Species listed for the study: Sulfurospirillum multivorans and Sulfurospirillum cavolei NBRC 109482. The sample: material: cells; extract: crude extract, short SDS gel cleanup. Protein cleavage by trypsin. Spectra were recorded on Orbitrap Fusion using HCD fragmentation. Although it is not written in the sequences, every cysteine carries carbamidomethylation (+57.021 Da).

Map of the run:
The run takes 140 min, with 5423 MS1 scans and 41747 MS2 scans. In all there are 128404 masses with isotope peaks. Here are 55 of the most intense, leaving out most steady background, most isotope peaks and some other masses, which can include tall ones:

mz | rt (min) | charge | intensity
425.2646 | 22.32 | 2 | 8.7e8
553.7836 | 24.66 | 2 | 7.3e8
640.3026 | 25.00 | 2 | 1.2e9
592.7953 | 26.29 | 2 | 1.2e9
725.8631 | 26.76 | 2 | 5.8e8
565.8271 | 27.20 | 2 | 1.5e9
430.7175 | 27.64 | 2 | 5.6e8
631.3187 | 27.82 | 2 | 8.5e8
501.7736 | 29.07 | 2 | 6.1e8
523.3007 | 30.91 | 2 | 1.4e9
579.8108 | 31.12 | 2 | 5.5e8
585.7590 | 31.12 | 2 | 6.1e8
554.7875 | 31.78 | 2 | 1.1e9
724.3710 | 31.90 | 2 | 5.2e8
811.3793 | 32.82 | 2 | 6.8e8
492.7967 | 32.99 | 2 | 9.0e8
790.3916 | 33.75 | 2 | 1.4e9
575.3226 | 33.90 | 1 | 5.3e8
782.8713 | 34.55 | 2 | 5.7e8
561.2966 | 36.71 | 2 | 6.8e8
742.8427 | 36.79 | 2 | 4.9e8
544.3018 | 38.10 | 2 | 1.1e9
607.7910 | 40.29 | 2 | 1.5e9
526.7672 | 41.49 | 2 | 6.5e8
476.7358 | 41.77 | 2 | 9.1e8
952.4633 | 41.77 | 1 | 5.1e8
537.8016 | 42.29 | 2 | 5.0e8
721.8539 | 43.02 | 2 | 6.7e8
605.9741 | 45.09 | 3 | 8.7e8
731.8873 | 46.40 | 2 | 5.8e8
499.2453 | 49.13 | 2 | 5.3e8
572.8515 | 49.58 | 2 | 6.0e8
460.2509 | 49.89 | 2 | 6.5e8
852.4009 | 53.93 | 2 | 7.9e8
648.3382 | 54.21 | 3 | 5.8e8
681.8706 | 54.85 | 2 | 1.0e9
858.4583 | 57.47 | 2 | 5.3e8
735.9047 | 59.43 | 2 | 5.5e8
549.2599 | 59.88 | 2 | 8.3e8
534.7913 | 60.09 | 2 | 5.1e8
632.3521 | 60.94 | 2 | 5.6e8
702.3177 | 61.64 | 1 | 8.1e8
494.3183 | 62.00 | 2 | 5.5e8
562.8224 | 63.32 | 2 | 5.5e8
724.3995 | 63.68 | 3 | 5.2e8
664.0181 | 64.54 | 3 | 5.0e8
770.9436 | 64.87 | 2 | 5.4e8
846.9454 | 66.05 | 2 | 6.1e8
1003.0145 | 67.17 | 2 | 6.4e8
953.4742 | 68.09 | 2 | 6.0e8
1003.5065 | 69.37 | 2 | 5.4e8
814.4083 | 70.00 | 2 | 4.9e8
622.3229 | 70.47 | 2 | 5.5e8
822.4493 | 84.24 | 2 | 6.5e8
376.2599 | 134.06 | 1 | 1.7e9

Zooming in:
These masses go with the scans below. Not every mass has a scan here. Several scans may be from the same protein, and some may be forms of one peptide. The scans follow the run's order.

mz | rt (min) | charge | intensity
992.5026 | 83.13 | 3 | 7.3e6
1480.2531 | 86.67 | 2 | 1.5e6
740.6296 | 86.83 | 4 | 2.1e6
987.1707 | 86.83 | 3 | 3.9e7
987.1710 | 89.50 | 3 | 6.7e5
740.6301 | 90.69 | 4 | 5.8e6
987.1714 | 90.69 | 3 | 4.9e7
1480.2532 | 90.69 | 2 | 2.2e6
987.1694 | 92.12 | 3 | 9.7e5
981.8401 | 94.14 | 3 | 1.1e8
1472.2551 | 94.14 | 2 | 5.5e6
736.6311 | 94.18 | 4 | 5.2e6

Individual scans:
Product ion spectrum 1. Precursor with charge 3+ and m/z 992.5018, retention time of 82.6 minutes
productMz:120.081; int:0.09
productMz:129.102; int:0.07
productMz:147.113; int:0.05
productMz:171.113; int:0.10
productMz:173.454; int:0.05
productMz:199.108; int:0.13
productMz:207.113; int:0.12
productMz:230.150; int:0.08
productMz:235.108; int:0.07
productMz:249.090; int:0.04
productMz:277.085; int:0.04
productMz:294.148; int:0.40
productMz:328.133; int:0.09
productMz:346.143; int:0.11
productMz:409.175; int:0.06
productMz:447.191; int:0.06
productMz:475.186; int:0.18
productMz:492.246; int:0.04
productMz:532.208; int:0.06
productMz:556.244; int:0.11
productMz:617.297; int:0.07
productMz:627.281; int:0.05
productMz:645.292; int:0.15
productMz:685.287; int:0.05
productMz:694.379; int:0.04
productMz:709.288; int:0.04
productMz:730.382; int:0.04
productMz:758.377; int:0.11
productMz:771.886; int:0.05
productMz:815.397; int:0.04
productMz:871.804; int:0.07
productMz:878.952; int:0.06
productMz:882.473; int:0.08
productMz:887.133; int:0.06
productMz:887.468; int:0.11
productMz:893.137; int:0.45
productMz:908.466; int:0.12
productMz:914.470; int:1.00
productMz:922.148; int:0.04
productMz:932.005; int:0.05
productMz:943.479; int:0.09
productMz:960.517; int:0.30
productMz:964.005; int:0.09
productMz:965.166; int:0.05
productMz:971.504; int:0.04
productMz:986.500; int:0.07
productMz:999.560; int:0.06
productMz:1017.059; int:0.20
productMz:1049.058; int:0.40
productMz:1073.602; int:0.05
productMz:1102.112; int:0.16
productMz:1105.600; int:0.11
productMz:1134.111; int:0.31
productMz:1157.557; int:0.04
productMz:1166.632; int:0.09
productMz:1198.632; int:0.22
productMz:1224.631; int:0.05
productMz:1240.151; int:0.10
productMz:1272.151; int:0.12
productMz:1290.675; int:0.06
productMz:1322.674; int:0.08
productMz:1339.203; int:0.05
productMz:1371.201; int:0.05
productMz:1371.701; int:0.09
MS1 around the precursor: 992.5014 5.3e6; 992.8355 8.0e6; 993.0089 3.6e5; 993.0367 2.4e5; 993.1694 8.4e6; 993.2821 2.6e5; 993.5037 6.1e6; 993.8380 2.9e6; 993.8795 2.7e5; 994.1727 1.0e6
Fragment ions:
y1 +K 147.113
y2 +M[Oxidation] 294.148
y3 +D 409.175
y4 +F 556.244
y5 +E 685.287
y9 1157.557
y13²⁺ 771.886
y15²⁺ +TL 878.952
y16²⁺ +A 914.470
y17²⁺ +V 964.005
y19²⁺ +LG 1049.058
y20²⁺ +L 1105.600
y21²⁺ +G 1134.111
y22²⁺ +E 1198.632
y23²⁺ +M[Oxidation] 1272.151
y24²⁺ +T 1322.674
y25²⁺ +P 1371.201
y26³⁺ +S 943.479
b2 +FS 235.108
b6 709.288
y1-H2O 129.102
y2-CH4SO 230.150
y4-CH4SO 492.246
y16-CH4SO²⁺ 882.473
y17-CH4SO²⁺ 932.005
y19-CH4SO²⁺ 1017.059
y20-CH4SO²⁺ 1073.602
y21-CH4SO²⁺ 1102.112
y22-CH4SO²⁺ 1166.632
y23-CH4SO²⁺ 1240.151
y24-CH4SO²⁺ 1290.675
y25-CH4SO²⁺ 1339.203
b6-CH4SO 645.292
b8-CH4SO 815.397
a2 207.113
parent-H2O³⁺ 986.500
int(GL) 171.113
int(PT) 199.108
int(TM[Oxidation]) 249.090
int(M[Oxidation]E) 277.085
int(PTM[Oxidation]-H2O) 328.133
int(PTM[Oxidation]) 346.143
int(M[Oxidation]EGL) 447.191
int(PTM[Oxidation]E) 475.186
int(PTM[Oxidation]EG) 532.208
F immonium 120.081
y25²⁺+i 1371.701
Best match: FSPTM[Oxidation]EGLLGVATLATGRPVYLEFDM[Oxidation]K
How sure: 0.99
Protein: Aldehyde oxidoreductase (SMUL_2101, A0AA86AMD8)

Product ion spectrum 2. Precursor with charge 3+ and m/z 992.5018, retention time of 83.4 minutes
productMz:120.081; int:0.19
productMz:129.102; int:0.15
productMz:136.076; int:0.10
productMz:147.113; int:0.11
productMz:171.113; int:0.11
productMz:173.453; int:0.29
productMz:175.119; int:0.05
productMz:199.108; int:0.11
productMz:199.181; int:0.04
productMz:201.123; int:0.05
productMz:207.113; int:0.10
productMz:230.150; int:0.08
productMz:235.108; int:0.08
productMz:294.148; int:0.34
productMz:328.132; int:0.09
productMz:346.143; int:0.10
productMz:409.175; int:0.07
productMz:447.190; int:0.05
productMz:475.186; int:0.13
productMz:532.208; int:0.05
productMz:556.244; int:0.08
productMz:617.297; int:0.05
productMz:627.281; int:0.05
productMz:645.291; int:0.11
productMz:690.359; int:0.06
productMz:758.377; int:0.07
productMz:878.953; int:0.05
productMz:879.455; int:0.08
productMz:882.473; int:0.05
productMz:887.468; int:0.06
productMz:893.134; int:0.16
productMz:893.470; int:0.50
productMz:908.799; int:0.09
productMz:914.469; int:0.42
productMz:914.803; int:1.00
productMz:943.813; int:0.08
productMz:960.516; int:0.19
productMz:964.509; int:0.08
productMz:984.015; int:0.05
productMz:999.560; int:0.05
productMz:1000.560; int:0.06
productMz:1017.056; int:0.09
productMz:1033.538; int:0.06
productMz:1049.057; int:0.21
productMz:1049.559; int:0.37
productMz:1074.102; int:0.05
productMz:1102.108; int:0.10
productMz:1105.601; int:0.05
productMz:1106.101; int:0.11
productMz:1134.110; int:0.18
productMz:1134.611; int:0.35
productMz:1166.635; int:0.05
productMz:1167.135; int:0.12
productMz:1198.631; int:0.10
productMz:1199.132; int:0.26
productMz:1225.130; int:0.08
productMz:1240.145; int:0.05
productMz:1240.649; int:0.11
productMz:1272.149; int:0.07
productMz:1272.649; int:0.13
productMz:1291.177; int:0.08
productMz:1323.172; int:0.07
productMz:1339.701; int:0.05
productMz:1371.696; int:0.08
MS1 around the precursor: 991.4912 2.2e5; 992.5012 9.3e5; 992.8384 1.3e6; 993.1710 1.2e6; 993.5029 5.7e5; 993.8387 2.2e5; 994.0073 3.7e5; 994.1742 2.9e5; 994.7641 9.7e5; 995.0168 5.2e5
The same precursor as scan 1. The peaks in common include scan 1's y4, y15²⁺, y16²⁺, y19²⁺, y20²⁺, y21²⁺, y22²⁺ and y23²⁺.
Fragment ions:
y1 +K 147.113
y2 +M[Oxidation] 294.148
y3 +D 409.175
y4 +F 556.244
y15²⁺ 878.953
y16²⁺ +A 914.469
y19²⁺ +LGV 1049.057
y20²⁺ +L 1105.601
y21²⁺ +G 1134.110
y22²⁺ +E 1198.631
y23²⁺ +M[Oxidation] 1272.149
b2 +FS 235.108
y1-H2O 129.102
y2-CH4SO 230.150
y16-CH4SO²⁺ 882.473
y19-CH4SO²⁺ 1017.056
y21-CH4SO²⁺ 1102.108
y22-CH4SO²⁺ 1166.635
y23-CH4SO²⁺ 1240.145
b6-CH4SO 645.291
a2 207.113
int(PTM[Oxidation]-H2O) 328.132
int(PTM[Oxidation]) 346.143
int(M[Oxidation]EGL) 447.190
int(PTM[Oxidation]E) 475.186
int(PTM[Oxidation]EG) 532.208
F immonium 120.081
Y immonium 136.076
y15²⁺+i 879.455
y19²⁺+i 1049.559
y20²⁺+i 1106.101
y21²⁺+i 1134.611
y22-CH4SO²⁺+i 1167.135
y22²⁺+i 1199.132
y23-CH4SO²⁺+i 1240.649
y23²⁺+i 1272.649
Best match: FSPTM[Oxidation]EGLLGVATLATGRPVYLEFDM[Oxidation]K
How sure: 0.90
Protein: Aldehyde oxidoreductase (SMUL_2101, A0AA86AMD8)

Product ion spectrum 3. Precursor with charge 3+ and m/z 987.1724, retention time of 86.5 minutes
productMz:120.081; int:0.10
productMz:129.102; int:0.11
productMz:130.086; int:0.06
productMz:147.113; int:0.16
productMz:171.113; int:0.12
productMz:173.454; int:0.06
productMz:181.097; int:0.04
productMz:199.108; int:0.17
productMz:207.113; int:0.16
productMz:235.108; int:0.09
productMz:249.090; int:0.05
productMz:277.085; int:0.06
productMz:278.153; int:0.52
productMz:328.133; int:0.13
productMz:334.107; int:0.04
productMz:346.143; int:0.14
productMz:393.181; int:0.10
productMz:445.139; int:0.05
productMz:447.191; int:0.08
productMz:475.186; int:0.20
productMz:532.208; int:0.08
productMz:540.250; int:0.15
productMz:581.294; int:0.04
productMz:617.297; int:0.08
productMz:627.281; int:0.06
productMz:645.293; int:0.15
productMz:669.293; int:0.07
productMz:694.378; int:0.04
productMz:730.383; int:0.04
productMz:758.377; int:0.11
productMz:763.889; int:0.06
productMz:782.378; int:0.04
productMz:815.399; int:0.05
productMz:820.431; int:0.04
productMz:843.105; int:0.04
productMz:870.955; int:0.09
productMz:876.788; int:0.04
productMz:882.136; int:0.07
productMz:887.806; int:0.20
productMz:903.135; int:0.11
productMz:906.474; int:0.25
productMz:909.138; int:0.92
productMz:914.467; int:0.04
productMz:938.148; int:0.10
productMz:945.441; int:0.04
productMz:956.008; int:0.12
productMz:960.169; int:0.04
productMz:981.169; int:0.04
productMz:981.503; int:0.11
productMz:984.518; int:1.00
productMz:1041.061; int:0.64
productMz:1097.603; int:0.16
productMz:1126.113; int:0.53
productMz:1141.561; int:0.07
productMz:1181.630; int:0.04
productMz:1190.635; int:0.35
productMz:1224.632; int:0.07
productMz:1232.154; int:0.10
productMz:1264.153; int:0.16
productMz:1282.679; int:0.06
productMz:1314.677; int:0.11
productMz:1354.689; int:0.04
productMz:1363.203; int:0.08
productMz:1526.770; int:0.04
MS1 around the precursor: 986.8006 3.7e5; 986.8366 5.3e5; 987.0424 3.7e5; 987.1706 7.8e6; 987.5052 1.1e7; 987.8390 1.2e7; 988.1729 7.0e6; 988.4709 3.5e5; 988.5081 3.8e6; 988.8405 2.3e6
Relative to scan 1, the neutral mass is about 15.99 Da lighter. The peaks in common include scan 1's b2 and y1. Moved by the same mass: that scan's y2 to 278.153, y3 to 393.181, y4 to 540.250, y5 to 669.293, y9 to 1141.561.
Fragment ions:
y1 +K 147.113
y2 +M 278.153
y3 +D 393.181
y4 +F 540.250
y5 +E 669.293
y6 +L 782.378
y7 +Y 945.441
y9 +PV 1141.561
y11 +GR 1354.689
y13 +AT 1526.770
y13²⁺ 763.889
y14²⁺ +L 820.431
y15²⁺ +T 870.955
y16²⁺ +A 906.474
y17²⁺ +V 956.008
y18²⁺ +G 984.518
y19²⁺ +L 1041.061
y20²⁺ +L 1097.603
y21²⁺ +G 1126.113
y22²⁺ +E 1190.635
y23²⁺ +M[Oxidation] 1264.153
y24²⁺ +T 1314.677
y24³⁺ 876.788
y25²⁺ +P 1363.203
y25³⁺ 909.138
y26³⁺ +S 938.148
b2 +FS 235.108
y1-H2O 129.102
y1-NH3 130.086
y22-H2O²⁺ 1181.630
y23-CH4SO²⁺ 1232.154
y24-CH4SO²⁺ 1282.679
b6-CH4SO 645.293
b8-CH4SO 815.399
a2 207.113
parent-H2O³⁺ 981.169
parent-NH3³⁺ 981.503
int(GL) 171.113
int(PT-H2O) 181.097
int(PT) 199.108
int(TM[Oxidation]) 249.090
int(M[Oxidation]E) 277.085
int(PTM[Oxidation]-H2O) 328.133
int(M[Oxidation]EG) 334.107
int(PTM[Oxidation]) 346.143
int(M[Oxidation]EGL) 447.191
int(PTM[Oxidation]E) 475.186
int(PTM[Oxidation]EG) 532.208
F immonium 120.081
Best match: FSPTM[Oxidation]EGLLGVATLATGRPVYLEFDMK
How sure: 0.99
Protein: Aldehyde oxidoreductase (SMUL_2101, A0AA86AMD8)

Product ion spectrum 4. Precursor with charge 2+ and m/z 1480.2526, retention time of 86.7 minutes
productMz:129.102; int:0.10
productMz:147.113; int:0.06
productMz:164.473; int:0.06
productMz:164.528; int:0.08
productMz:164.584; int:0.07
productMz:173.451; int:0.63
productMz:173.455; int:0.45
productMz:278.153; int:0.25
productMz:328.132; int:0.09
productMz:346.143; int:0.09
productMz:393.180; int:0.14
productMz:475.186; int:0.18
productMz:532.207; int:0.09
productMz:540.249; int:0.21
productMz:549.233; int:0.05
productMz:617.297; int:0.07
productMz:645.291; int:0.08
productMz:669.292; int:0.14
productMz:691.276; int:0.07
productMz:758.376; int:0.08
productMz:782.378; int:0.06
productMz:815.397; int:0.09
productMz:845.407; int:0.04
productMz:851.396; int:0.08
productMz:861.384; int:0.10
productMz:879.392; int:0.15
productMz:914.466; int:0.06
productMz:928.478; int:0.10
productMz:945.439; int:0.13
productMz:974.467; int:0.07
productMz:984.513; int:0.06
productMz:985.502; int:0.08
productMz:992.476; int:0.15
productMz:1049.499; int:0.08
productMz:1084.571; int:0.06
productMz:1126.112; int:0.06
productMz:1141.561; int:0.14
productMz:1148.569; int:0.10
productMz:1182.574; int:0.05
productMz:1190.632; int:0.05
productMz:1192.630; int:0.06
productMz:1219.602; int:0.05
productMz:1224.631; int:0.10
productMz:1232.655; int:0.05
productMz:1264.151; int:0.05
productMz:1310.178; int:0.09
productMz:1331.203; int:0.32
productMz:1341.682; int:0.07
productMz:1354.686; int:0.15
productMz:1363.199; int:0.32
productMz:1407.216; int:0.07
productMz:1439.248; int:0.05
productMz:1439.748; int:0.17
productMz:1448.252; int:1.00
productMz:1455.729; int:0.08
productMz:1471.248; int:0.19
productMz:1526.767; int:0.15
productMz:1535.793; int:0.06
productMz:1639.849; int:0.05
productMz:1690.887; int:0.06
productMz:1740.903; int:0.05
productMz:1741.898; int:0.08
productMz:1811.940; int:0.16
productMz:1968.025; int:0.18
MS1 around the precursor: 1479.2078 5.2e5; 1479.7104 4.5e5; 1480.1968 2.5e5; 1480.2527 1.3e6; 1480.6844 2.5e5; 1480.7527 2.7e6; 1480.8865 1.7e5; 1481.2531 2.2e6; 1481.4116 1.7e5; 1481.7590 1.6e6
The same neutral mass as scan 3, at another charge and at about the same time. Recurring here: that scan's y9, y11, y13, y18²⁺, y21²⁺, y22²⁺, y23²⁺ and y25²⁺.
Fragment ions:
y1 +K 147.113
y2 +M 278.153
y3 +D 393.180
y4 +F 540.249
y5 +E 669.292
y6 +L 782.378
y7 +Y 945.439
y9 +PV 1141.561
y11 +GR 1354.686
y12 +T 1455.729
y13 +A 1526.767
y14 +L 1639.849
y15 +T 1740.903
y16 +A 1811.940
y18 +GV 1968.025
y18²⁺ 984.513
y21²⁺ +GLL 1126.112
y22²⁺ +E 1190.632
y23²⁺ +M[Oxidation] 1264.151
y25²⁺ +PT 1363.199
b8 879.392
b9 +L 992.476
b10 +G 1049.499
b11 +V 1148.569
b12 +A 1219.602
b25²⁺ 1341.682
y1-H2O 129.102
y25-CH4SO²⁺ 1331.203
b6-CH4SO 645.291
b6-H2O 691.276
b8-CH4SO 815.397
b8-H2O 861.384
b9-CH4SO 928.478
b9-H2O 974.467
b10-CH4SO 985.502
b11-CH4SO 1084.571
a8 851.396
parent-CH4SO²⁺ 1448.252
parent-H2O²⁺ 1471.248
int(PTM[Oxidation]-H2O) 328.132
int(PTM[Oxidation]) 346.143
int(PTM[Oxidation]E) 475.186
int(PTM[Oxidation]EG) 532.207
y15+i 1741.898
Best match: FSPTM[Oxidation]EGLLGVATLATGRPVYLEFDMK
How sure: 0.99
Protein: Aldehyde oxidoreductase (SMUL_2101, A0AA86AMD8)

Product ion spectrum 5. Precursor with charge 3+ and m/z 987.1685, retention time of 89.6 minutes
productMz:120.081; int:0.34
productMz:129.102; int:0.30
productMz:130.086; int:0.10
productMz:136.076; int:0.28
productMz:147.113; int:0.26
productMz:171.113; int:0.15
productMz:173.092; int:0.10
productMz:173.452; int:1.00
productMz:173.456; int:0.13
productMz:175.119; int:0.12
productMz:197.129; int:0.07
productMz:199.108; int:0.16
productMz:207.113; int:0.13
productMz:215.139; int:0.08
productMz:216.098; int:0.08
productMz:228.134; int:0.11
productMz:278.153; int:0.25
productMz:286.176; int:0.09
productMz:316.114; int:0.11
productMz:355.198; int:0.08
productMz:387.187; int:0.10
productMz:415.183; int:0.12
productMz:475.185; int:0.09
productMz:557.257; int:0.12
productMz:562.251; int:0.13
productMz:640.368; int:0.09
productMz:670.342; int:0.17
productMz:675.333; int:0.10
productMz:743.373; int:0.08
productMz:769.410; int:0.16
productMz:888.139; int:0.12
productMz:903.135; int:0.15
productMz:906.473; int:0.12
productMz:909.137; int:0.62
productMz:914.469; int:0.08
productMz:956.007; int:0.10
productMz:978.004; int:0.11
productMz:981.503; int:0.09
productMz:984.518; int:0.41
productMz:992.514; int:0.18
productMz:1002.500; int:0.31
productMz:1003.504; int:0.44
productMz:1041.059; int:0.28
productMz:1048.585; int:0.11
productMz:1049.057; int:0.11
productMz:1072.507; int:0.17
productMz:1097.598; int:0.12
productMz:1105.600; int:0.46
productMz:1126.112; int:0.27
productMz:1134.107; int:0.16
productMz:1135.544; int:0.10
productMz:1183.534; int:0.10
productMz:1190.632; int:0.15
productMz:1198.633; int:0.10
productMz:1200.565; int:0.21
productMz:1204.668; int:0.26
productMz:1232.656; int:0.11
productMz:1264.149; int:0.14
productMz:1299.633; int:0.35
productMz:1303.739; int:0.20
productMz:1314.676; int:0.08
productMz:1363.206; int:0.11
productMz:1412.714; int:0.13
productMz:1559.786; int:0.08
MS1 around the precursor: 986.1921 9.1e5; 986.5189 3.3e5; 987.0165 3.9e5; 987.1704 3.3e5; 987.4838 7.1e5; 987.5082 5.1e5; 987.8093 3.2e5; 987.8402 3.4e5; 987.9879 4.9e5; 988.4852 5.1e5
The same neutral mass as scan 4, in a different charge state, but 3 min later. The peaks in common include that scan's y1, y2, y18²⁺, y21²⁺, y22²⁺, y23²⁺ and y25²⁺.
Fragment ions:
y1 +K 147.113
y2 +M 278.153
y16²⁺ 906.473
y17²⁺ +V 956.007
y18²⁺ +G 984.518
y19²⁺ +L 1041.059
y20²⁺ +L 1097.598
y21²⁺ +G 1126.112
y22²⁺ +E 1190.632
y23²⁺ +M[Oxidation] 1264.149
y24²⁺ +T 1314.676
y25²⁺ +P 1363.206
y25³⁺ 909.137
y1-H2O 129.102
y1-NH3 130.086
a2 207.113
parent-NH3³⁺ 981.503
int(GVA) 228.134
int(ATL) 286.176
int(PTM[Oxidation]E) 475.185
F immonium 120.081
Y immonium 136.076
Best match: FSPTM[Oxidation]EGLLGVATLATGRPVYLEFDMK
How sure: 0.90
Protein: Aldehyde oxidoreductase (SMUL_2101, A0AA86AMD8)

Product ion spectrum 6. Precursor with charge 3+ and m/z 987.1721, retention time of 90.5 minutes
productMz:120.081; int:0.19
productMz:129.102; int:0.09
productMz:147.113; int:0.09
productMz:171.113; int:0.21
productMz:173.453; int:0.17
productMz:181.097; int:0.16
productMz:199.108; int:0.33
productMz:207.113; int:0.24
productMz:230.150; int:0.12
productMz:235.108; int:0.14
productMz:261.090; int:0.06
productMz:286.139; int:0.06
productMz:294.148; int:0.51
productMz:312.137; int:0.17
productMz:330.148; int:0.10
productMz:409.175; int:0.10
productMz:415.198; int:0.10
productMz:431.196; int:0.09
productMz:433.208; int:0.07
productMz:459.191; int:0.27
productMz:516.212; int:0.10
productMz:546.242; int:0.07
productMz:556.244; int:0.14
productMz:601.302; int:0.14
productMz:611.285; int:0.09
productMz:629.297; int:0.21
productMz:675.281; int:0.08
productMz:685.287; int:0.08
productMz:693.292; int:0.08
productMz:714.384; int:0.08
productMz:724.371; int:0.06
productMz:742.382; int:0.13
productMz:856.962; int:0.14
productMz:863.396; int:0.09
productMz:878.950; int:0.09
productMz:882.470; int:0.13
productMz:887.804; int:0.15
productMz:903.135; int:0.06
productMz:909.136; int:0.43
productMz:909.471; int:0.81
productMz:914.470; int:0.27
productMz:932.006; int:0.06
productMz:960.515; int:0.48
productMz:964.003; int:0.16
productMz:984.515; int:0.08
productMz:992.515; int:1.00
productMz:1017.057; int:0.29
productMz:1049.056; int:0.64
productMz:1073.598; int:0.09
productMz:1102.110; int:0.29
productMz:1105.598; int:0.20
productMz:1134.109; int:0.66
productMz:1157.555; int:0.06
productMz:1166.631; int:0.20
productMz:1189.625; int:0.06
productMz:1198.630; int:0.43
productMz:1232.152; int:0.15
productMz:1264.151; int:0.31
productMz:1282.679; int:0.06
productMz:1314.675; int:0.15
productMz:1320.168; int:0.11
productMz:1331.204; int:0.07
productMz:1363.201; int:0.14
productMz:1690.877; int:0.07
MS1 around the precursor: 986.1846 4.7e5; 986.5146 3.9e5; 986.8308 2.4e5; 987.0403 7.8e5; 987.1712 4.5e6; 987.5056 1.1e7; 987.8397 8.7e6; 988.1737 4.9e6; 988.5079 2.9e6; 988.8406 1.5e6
The same precursor as scan 3, but 4 min later. A modification may sit on another residue here, which would move the fragments between the two sites. Shared peaks include that scan's b2, y1, y23²⁺, y24²⁺, y25²⁺ and y25³⁺.
Fragment ions:
y1 +K 147.113
y2 +M[Oxidation] 294.148
y3 +D 409.175
y4 +F 556.244
y5 +E 685.287
y9 1157.555
y15²⁺ 878.950
y16²⁺ +A 914.470
y17²⁺ +V 964.003
y18²⁺ +G 992.515
y19²⁺ +L 1049.056
y20²⁺ +L 1105.598
y21²⁺ +G 1134.109
y22²⁺ +E 1198.630
y23²⁺ +M 1264.151
y24²⁺ +T 1314.675
y25²⁺ +P 1363.201
y25³⁺ 909.136
b2 +FS 235.108
b4 +PT 433.208
b6 +ME 693.292
b8 +GL 863.396
y1-H2O 129.102
y2-CH4SO 230.150
y16-CH4SO²⁺ 882.470
y17-CH4SO²⁺ 932.006
y18-CH4SO²⁺ 960.515
y19-CH4SO²⁺ 1017.057
y20-CH4SO²⁺ 1073.598
y21-CH4SO²⁺ 1102.110
y22-CH4SO²⁺ 1166.631
y22-H2O²⁺ 1189.625
y23-CH4SO²⁺ 1232.152
y24-CH4SO²⁺ 1282.679
y25-CH4SO²⁺ 1331.204
b4-H2O 415.198
b5-H2O 546.242
b6-H2O 675.281
a2 207.113
int(GL) 171.113
int(PT-H2O) 181.097
int(PT) 199.108
int(ME) 261.090
int(SPT) 286.139
int(PTM-H2O) 312.137
int(PTM) 330.148
int(MEGL) 431.196
int(PTME) 459.191
int(PTMEG) 516.212
int(PTMEGL) 629.297
F immonium 120.081
y25³⁺+i 909.471
Best match: FSPTMEGLLGVATLATGRPVYLEFDM[Oxidation]K
How sure: 0.99
Protein: Aldehyde oxidoreductase (SMUL_2101, A0AA86AMD8)

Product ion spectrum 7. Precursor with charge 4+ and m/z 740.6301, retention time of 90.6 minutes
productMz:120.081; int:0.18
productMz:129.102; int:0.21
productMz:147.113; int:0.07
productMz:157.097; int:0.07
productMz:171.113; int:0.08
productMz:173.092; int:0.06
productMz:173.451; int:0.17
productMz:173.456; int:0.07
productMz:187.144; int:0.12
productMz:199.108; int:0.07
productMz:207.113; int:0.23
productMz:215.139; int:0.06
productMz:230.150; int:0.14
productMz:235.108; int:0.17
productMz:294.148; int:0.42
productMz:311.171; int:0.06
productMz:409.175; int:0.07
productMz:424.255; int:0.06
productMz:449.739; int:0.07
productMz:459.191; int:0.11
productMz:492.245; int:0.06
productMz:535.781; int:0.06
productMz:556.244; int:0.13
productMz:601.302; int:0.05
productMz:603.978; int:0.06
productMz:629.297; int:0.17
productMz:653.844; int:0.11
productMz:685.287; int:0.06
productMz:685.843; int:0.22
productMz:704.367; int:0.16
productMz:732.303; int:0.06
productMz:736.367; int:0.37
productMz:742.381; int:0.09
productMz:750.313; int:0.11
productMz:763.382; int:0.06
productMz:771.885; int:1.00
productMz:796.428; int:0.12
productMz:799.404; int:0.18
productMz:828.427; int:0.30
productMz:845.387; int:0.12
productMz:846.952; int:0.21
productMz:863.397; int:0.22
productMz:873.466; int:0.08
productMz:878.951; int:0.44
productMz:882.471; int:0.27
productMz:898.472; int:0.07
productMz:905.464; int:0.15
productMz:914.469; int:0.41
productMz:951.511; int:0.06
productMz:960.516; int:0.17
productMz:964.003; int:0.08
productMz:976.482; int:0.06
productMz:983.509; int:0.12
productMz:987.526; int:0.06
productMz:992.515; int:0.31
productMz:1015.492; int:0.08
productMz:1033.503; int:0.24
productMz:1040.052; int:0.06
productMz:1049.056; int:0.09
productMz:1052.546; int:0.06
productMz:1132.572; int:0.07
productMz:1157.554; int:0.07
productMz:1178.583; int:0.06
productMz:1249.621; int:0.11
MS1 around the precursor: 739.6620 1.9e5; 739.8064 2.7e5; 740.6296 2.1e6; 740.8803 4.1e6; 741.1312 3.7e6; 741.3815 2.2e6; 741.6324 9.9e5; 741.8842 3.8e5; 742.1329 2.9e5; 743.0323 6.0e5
Same neutral mass as scan 6, in a different charge state and at about the same time. Shared peaks include scan 6's y4, y5, y9, y15²⁺, y16²⁺, y17²⁺, y18²⁺ and y19²⁺.
Fragment ions:
y1 +K 147.113
y2 +M[Oxidation] 294.148
y3 +D 409.175
y4 +F 556.244
y5 +E 685.287
y9 1157.554
y11²⁺ +GR 685.843
y12²⁺ +T 736.367
y13²⁺ +A 771.885
y14²⁺ +L 828.427
y15²⁺ +T 878.951
y16²⁺ +A 914.469
y17²⁺ +V 964.003
y18²⁺ +G 992.515
y19²⁺ +L 1049.056
b2 +FS 235.108
b7 750.313
b8 +L 863.397
b9 +L 976.482
b10 +G 1033.503
b11 +V 1132.572
y1-H2O 129.102
y2-CH4SO 230.150
y4-CH4SO 492.245
y11-CH4SO²⁺ 653.844
y12-CH4SO²⁺ 704.367
y14-CH4SO²⁺ 796.428
y15-CH4SO²⁺ 846.952
y16-CH4SO²⁺ 882.471
y16-H2O²⁺ 905.464
y18-CH4SO²⁺ 960.516
y18-H2O²⁺ 983.509
y19-H2O²⁺ 1040.052
b7-H2O 732.303
b8-H2O 845.387
b10-H2O 1015.492
a2 207.113
int(GV) 157.097
int(GL) 171.113
int(AT) 173.092
int(TL-CO) 187.144
int(PT) 199.108
int(TL) 215.139
int(PTME) 459.191
int(PTMEGL) 629.297
F immonium 120.081
Best match: FSPTMEGLLGVATLATGRPVYLEFDM[Oxidation]K
How sure: 0.99
Protein: Aldehyde oxidoreductase (SMUL_2101, A0AA86AMD8)

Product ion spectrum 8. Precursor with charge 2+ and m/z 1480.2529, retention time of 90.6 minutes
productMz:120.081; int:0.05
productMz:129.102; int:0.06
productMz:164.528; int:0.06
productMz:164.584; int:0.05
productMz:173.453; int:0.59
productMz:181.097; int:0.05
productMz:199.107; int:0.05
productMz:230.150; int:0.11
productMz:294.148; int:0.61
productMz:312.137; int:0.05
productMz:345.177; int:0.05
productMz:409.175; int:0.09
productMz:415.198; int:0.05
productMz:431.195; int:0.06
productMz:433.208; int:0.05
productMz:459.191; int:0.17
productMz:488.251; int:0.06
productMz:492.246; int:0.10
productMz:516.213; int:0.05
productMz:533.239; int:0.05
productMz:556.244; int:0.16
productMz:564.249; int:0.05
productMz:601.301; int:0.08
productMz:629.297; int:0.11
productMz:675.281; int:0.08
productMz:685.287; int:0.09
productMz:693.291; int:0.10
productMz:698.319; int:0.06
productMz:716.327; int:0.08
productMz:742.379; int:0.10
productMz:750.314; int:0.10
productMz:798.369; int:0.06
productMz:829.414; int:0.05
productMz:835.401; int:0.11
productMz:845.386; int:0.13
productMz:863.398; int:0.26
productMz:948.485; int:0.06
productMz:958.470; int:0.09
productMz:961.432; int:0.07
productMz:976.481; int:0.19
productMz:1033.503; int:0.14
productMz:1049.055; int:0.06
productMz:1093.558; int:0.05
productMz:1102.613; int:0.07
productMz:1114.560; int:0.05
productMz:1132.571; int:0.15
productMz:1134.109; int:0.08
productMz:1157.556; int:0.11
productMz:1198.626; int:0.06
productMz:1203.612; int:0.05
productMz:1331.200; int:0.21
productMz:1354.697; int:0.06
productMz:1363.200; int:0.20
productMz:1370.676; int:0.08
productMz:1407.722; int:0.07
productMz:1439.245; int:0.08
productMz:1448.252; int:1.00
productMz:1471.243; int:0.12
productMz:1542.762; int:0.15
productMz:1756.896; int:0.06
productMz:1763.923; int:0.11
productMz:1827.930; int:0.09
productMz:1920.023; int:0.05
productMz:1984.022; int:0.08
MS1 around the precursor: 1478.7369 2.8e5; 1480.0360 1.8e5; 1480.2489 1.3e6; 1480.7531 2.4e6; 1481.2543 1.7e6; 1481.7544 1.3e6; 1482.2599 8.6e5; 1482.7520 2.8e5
Same neutral mass as scan 7, at another charge and at about the same time. The peaks in common include that scan's b10, b11, y2, y3, y4, y5, y9 and y19²⁺.
Fragment ions:
y2 +M[Oxidation]K 294.148
y3 +D 409.175
y4 +F 556.244
y5 +E 685.287
y6 +L 798.369
y7 +Y 961.432
y9 +PV 1157.556
y11 +GR 1370.676
y13 +AT 1542.762
y15 +TL 1756.896
y16 +A 1827.930
y18 +GV 1984.022
y19²⁺ +L 1049.055
y21²⁺ +GL 1134.109
y22²⁺ +E 1198.626
y25²⁺ +PTM 1363.200
b4 433.208
b5 +M 564.249
b6 +E 693.291
b7 +G 750.314
b8 +L 863.398
b9 +L 976.481
b10 +G 1033.503
b11 +V 1132.571
b12 +A 1203.612
y1-H2O 129.102
y2-CH4SO 230.150
y3-CH4SO 345.177
y4-CH4SO 492.246
y9-CH4SO 1093.558
y12-CH4SO 1407.722
y16-CH4SO 1763.923
y18-CH4SO 1920.023
y25-CH4SO²⁺ 1331.200
y25-NH3²⁺ 1354.697
b4-H2O 415.198
b6-H2O 675.281
b8-H2O 845.386
b9-H2O 958.470
b11-H2O 1114.560
a8 835.401
a9 948.485
parent-CH4SO²⁺ 1448.252
parent-H2O²⁺ 1471.243
int(PT-H2O) 181.097
int(PT) 199.107
int(MEGL) 431.195
int(PTME) 459.191
int(PTMEG) 516.213
int(PTMEGL) 629.297
F immonium 120.081
Best match: FSPTMEGLLGVATLATGRPVYLEFDM[Oxidation]K
How sure: 0.99
Protein: Aldehyde oxidoreductase (SMUL_2101, A0AA86AMD8)

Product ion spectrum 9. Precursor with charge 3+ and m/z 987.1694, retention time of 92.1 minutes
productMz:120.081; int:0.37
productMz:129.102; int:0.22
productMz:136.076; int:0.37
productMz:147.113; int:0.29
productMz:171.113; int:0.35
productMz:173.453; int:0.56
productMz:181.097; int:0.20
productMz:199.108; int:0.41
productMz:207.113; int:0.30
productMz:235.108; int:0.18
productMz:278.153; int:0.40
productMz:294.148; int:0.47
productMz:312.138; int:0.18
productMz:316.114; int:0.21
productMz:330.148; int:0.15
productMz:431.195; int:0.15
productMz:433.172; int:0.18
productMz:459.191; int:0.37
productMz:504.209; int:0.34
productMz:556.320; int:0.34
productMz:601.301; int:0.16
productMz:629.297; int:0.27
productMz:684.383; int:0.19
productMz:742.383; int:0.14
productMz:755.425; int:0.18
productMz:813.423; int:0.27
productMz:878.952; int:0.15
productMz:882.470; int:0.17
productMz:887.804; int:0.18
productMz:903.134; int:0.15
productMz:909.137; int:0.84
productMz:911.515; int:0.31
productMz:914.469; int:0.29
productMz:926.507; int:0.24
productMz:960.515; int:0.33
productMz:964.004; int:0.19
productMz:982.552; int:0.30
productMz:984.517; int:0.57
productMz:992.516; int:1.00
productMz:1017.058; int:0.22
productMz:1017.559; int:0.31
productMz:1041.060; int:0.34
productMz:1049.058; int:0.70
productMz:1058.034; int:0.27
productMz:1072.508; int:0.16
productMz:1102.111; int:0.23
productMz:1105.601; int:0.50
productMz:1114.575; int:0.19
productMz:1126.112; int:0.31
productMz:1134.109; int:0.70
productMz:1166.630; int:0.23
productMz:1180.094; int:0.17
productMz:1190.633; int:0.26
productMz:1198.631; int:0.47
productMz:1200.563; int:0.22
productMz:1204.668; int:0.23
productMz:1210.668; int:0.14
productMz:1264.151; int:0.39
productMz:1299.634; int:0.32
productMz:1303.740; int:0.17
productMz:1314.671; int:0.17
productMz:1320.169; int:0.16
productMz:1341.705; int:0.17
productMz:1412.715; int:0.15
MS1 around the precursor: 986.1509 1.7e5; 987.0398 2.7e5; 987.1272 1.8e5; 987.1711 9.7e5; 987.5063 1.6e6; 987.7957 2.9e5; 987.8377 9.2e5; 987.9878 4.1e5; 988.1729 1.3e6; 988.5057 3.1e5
Same precursor as scan 5, but 3 min later. A modification may sit on another residue here, which would move the fragments between the two sites. Shared peaks include that scan's y1, y23²⁺, y24²⁺ and y25³⁺.
Fragment ions:
y1 +K 147.113
y2 +M[Oxidation] 294.148
y15²⁺ 878.952
y16²⁺ +A 914.469
y17²⁺ +V 964.004
y18²⁺ +G 992.516
y19²⁺ +L 1049.058
y20²⁺ +L 1105.601
y21²⁺ +G 1134.109
y22²⁺ +E 1198.631
y23²⁺ +M 1264.151
y24²⁺ +T 1314.671
y25³⁺ +P 909.137
b2 +FS 235.108
y1-H2O 129.102
y16-CH4SO²⁺ 882.470
y18-CH4SO²⁺ 960.515
y19-CH4SO²⁺ 1017.058
y21-CH4SO²⁺ 1102.111
y22-CH4SO²⁺ 1166.630
a2 207.113
int(PTM-H2O) 312.138
int(PTM) 330.148
int(MEGL) 431.195
int(PTME) 459.191
int(PTMEGL) 629.297
F immonium 120.081
Y immonium 136.076
y19-CH4SO²⁺+i 1017.559
Best match: FSPTMEGLLGVATLATGRPVYLEFDM[Oxidation]K
How sure: 0.99
Protein: Aldehyde oxidoreductase (SMUL_2101, A0AA86AMD8)

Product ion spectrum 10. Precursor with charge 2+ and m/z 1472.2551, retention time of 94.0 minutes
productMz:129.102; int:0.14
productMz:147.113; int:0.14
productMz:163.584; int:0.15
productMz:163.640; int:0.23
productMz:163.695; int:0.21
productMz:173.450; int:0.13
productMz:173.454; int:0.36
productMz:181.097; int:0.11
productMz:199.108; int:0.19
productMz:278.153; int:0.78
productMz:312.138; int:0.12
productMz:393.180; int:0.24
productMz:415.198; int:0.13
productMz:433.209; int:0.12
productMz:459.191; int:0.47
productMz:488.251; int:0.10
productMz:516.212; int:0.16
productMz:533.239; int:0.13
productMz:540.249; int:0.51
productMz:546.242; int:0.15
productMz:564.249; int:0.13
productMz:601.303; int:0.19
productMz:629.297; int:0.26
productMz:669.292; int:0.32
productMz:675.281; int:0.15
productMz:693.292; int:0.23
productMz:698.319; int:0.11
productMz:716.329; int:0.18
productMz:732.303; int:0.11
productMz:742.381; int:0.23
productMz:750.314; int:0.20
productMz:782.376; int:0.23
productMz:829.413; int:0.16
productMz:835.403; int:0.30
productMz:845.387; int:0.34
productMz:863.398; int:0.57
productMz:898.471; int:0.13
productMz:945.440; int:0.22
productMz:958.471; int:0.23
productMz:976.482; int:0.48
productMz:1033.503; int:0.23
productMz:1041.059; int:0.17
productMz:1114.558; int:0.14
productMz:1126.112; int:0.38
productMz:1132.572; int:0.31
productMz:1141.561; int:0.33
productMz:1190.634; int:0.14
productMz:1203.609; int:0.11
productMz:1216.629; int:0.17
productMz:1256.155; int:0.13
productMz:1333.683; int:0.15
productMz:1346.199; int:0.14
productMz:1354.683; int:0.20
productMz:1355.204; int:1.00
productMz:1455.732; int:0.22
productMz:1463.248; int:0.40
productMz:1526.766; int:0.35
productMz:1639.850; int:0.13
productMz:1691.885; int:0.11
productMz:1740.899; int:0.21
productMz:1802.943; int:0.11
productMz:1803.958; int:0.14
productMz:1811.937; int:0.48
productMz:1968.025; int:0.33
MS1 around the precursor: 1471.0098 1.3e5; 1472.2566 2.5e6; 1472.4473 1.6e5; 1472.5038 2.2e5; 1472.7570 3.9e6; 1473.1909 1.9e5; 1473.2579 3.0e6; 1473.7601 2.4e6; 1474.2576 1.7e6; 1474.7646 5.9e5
Compared with scan 5, this peptide measures about 15.99 Da lighter. Recurring here: scan 5's y1, y2, y19²⁺, y21²⁺ and y22²⁺. Shifted by that mass, divided by the ion's charge: that scan's y23²⁺ to 1256.155, y25²⁺ to 1355.204.
Fragment ions:
y1 +K 147.113
y2 +M 278.153
y3 +D 393.180
y4 +F 540.249
y5 +E 669.292
y6 +L 782.376
y7 +Y 945.440
y9 +PV 1141.561
y11 +GR 1354.683
y12 +T 1455.732
y13 +A 1526.766
y14 +L 1639.850
y15 +T 1740.899
y16 +A 1811.937
y18 +GV 1968.025
y19²⁺ +L 1041.059
y21²⁺ +GL 1126.112
y22²⁺ +E 1190.634
y23²⁺ +M 1256.155
y25²⁺ +PT 1355.204
b4 433.209
b5 +M 564.249
b6 +E 693.292
b7 +G 750.314
b8 +L 863.398
b9 +L 976.482
b10 +G 1033.503
b11 +V 1132.572
b12 +A 1203.609
b18 1802.943
b25²⁺ 1333.683
y1-H2O 129.102
y25-H2O²⁺ 1346.199
b4-H2O 415.198
b5-H2O 546.242
b6-H2O 675.281
b7-H2O 732.303
b8-H2O 845.387
b9-H2O 958.471
b11-H2O 1114.558
a8 835.403
parent-H2O²⁺ 1463.248
int(PT-H2O) 181.097
int(PT) 199.108
int(PTME) 459.191
int(PTMEG) 516.212
int(PTMEGL) 629.297
b18+i 1803.958
Best match: FSPTMEGLLGVATLATGRPVYLEFDMK
How sure: 0.98
Protein: Aldehyde oxidoreductase (SMUL_2101, A0AA86AMD8)

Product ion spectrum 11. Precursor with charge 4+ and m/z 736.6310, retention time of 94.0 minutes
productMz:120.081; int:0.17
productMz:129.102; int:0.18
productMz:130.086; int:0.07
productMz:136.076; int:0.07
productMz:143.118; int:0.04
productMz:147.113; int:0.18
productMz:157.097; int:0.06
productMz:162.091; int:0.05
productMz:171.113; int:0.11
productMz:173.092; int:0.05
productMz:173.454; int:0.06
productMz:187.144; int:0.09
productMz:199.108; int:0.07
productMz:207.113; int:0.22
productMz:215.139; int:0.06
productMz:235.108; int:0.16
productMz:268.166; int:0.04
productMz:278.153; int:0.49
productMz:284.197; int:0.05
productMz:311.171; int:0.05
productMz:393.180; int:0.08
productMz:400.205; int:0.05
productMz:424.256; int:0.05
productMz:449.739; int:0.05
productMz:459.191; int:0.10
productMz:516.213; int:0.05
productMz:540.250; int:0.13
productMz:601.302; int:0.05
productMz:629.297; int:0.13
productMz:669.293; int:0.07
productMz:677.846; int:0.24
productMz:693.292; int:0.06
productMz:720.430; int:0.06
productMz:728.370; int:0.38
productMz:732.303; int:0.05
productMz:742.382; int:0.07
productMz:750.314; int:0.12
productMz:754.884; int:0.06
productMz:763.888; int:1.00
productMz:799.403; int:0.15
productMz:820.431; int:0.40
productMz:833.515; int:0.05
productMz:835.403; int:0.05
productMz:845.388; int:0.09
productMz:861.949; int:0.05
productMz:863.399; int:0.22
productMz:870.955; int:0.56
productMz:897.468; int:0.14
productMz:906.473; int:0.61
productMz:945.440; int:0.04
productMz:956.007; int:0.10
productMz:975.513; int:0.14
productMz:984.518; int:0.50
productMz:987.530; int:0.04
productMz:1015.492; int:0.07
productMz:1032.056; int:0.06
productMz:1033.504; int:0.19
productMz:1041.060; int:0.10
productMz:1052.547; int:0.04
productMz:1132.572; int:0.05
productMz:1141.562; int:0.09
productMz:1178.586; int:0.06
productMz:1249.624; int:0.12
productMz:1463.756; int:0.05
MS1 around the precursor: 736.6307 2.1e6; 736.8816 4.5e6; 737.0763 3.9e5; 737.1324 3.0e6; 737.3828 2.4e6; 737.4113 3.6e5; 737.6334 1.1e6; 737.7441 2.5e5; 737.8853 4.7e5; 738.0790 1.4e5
The same neutral mass as scan 10, in a different charge state and at about the same time. The peaks in common include that scan's y1, y2, y3, y4, y5, y7, y9 and y19²⁺.
Fragment ions:
y1 +K 147.113
y2 +M 278.153
y3 +D 393.180
y4 +F 540.250
y5 +E 669.293
y7 +YL 945.440
y9 +PV 1141.562
y11²⁺ +GR 677.846
y12²⁺ +T 728.370
y13²⁺ +A 763.888
y14²⁺ +L 820.431
y15²⁺ +T 870.955
y16²⁺ +A 906.473
y17²⁺ +V 956.007
y18²⁺ +G 984.518
y19²⁺ +L 1041.060
b2 +FS 235.108
b6 693.292
b7 +G 750.314
b8 +L 863.399
b10 +LG 1033.504
b11 +V 1132.572
y1-H2O 129.102
y1-NH3 130.086
y13-H2O²⁺ 754.884
y15-H2O²⁺ 861.949
y16-H2O²⁺ 897.468
y18-H2O²⁺ 975.513
y19-H2O²⁺ 1032.056
b7-H2O 732.303
b8-H2O 845.388
b10-H2O 1015.492
a2 207.113
a8 835.403
int(GL-CO) 143.118
int(GV) 157.097
int(GL) 171.113
int(AT) 173.092
int(TL-CO) 187.144
int(PT) 199.108
int(TL) 215.139
int(GLL) 284.197
int(PTME) 459.191
int(PTMEG) 516.213
int(PTMEGL) 629.297
F immonium 120.081
Y immonium 136.076
Best match: FSPTMEGLLGVATLATGRPVYLEFDMK
How sure: 0.99
Protein: Aldehyde oxidoreductase (SMUL_2101, A0AA86AMD8)

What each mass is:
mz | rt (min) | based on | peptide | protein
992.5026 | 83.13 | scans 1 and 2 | FSPTM[Oxidation]EGLLGVATLATGRPVYLEFDM[Oxidation]K | Aldehyde oxidoreductase (A0AA86AMD8)
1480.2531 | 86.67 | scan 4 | FSPTM[Oxidation]EGLLGVATLATGRPVYLEFDMK | Aldehyde oxidoreductase (A0AA86AMD8)
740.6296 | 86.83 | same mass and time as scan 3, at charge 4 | FSPTM[Oxidation]EGLLGVATLATGRPVYLEFDMK | Aldehyde oxidoreductase (A0AA86AMD8)
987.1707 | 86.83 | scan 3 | FSPTM[Oxidation]EGLLGVATLATGRPVYLEFDMK | Aldehyde oxidoreductase (A0AA86AMD8)
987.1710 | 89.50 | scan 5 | FSPTM[Oxidation]EGLLGVATLATGRPVYLEFDMK | Aldehyde oxidoreductase (A0AA86AMD8)
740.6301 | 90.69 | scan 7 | FSPTMEGLLGVATLATGRPVYLEFDM[Oxidation]K | Aldehyde oxidoreductase (A0AA86AMD8)
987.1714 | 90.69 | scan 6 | FSPTMEGLLGVATLATGRPVYLEFDM[Oxidation]K | Aldehyde oxidoreductase (A0AA86AMD8)
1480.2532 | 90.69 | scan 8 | FSPTMEGLLGVATLATGRPVYLEFDM[Oxidation]K | Aldehyde oxidoreductase (A0AA86AMD8)
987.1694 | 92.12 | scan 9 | FSPTMEGLLGVATLATGRPVYLEFDM[Oxidation]K | Aldehyde oxidoreductase (A0AA86AMD8)
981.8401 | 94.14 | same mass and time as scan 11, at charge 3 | FSPTMEGLLGVATLATGRPVYLEFDMK | Aldehyde oxidoreductase (A0AA86AMD8)
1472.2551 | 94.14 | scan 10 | FSPTMEGLLGVATLATGRPVYLEFDMK | Aldehyde oxidoreductase (A0AA86AMD8)
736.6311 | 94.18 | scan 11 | FSPTMEGLLGVATLATGRPVYLEFDMK | Aldehyde oxidoreductase (A0AA86AMD8)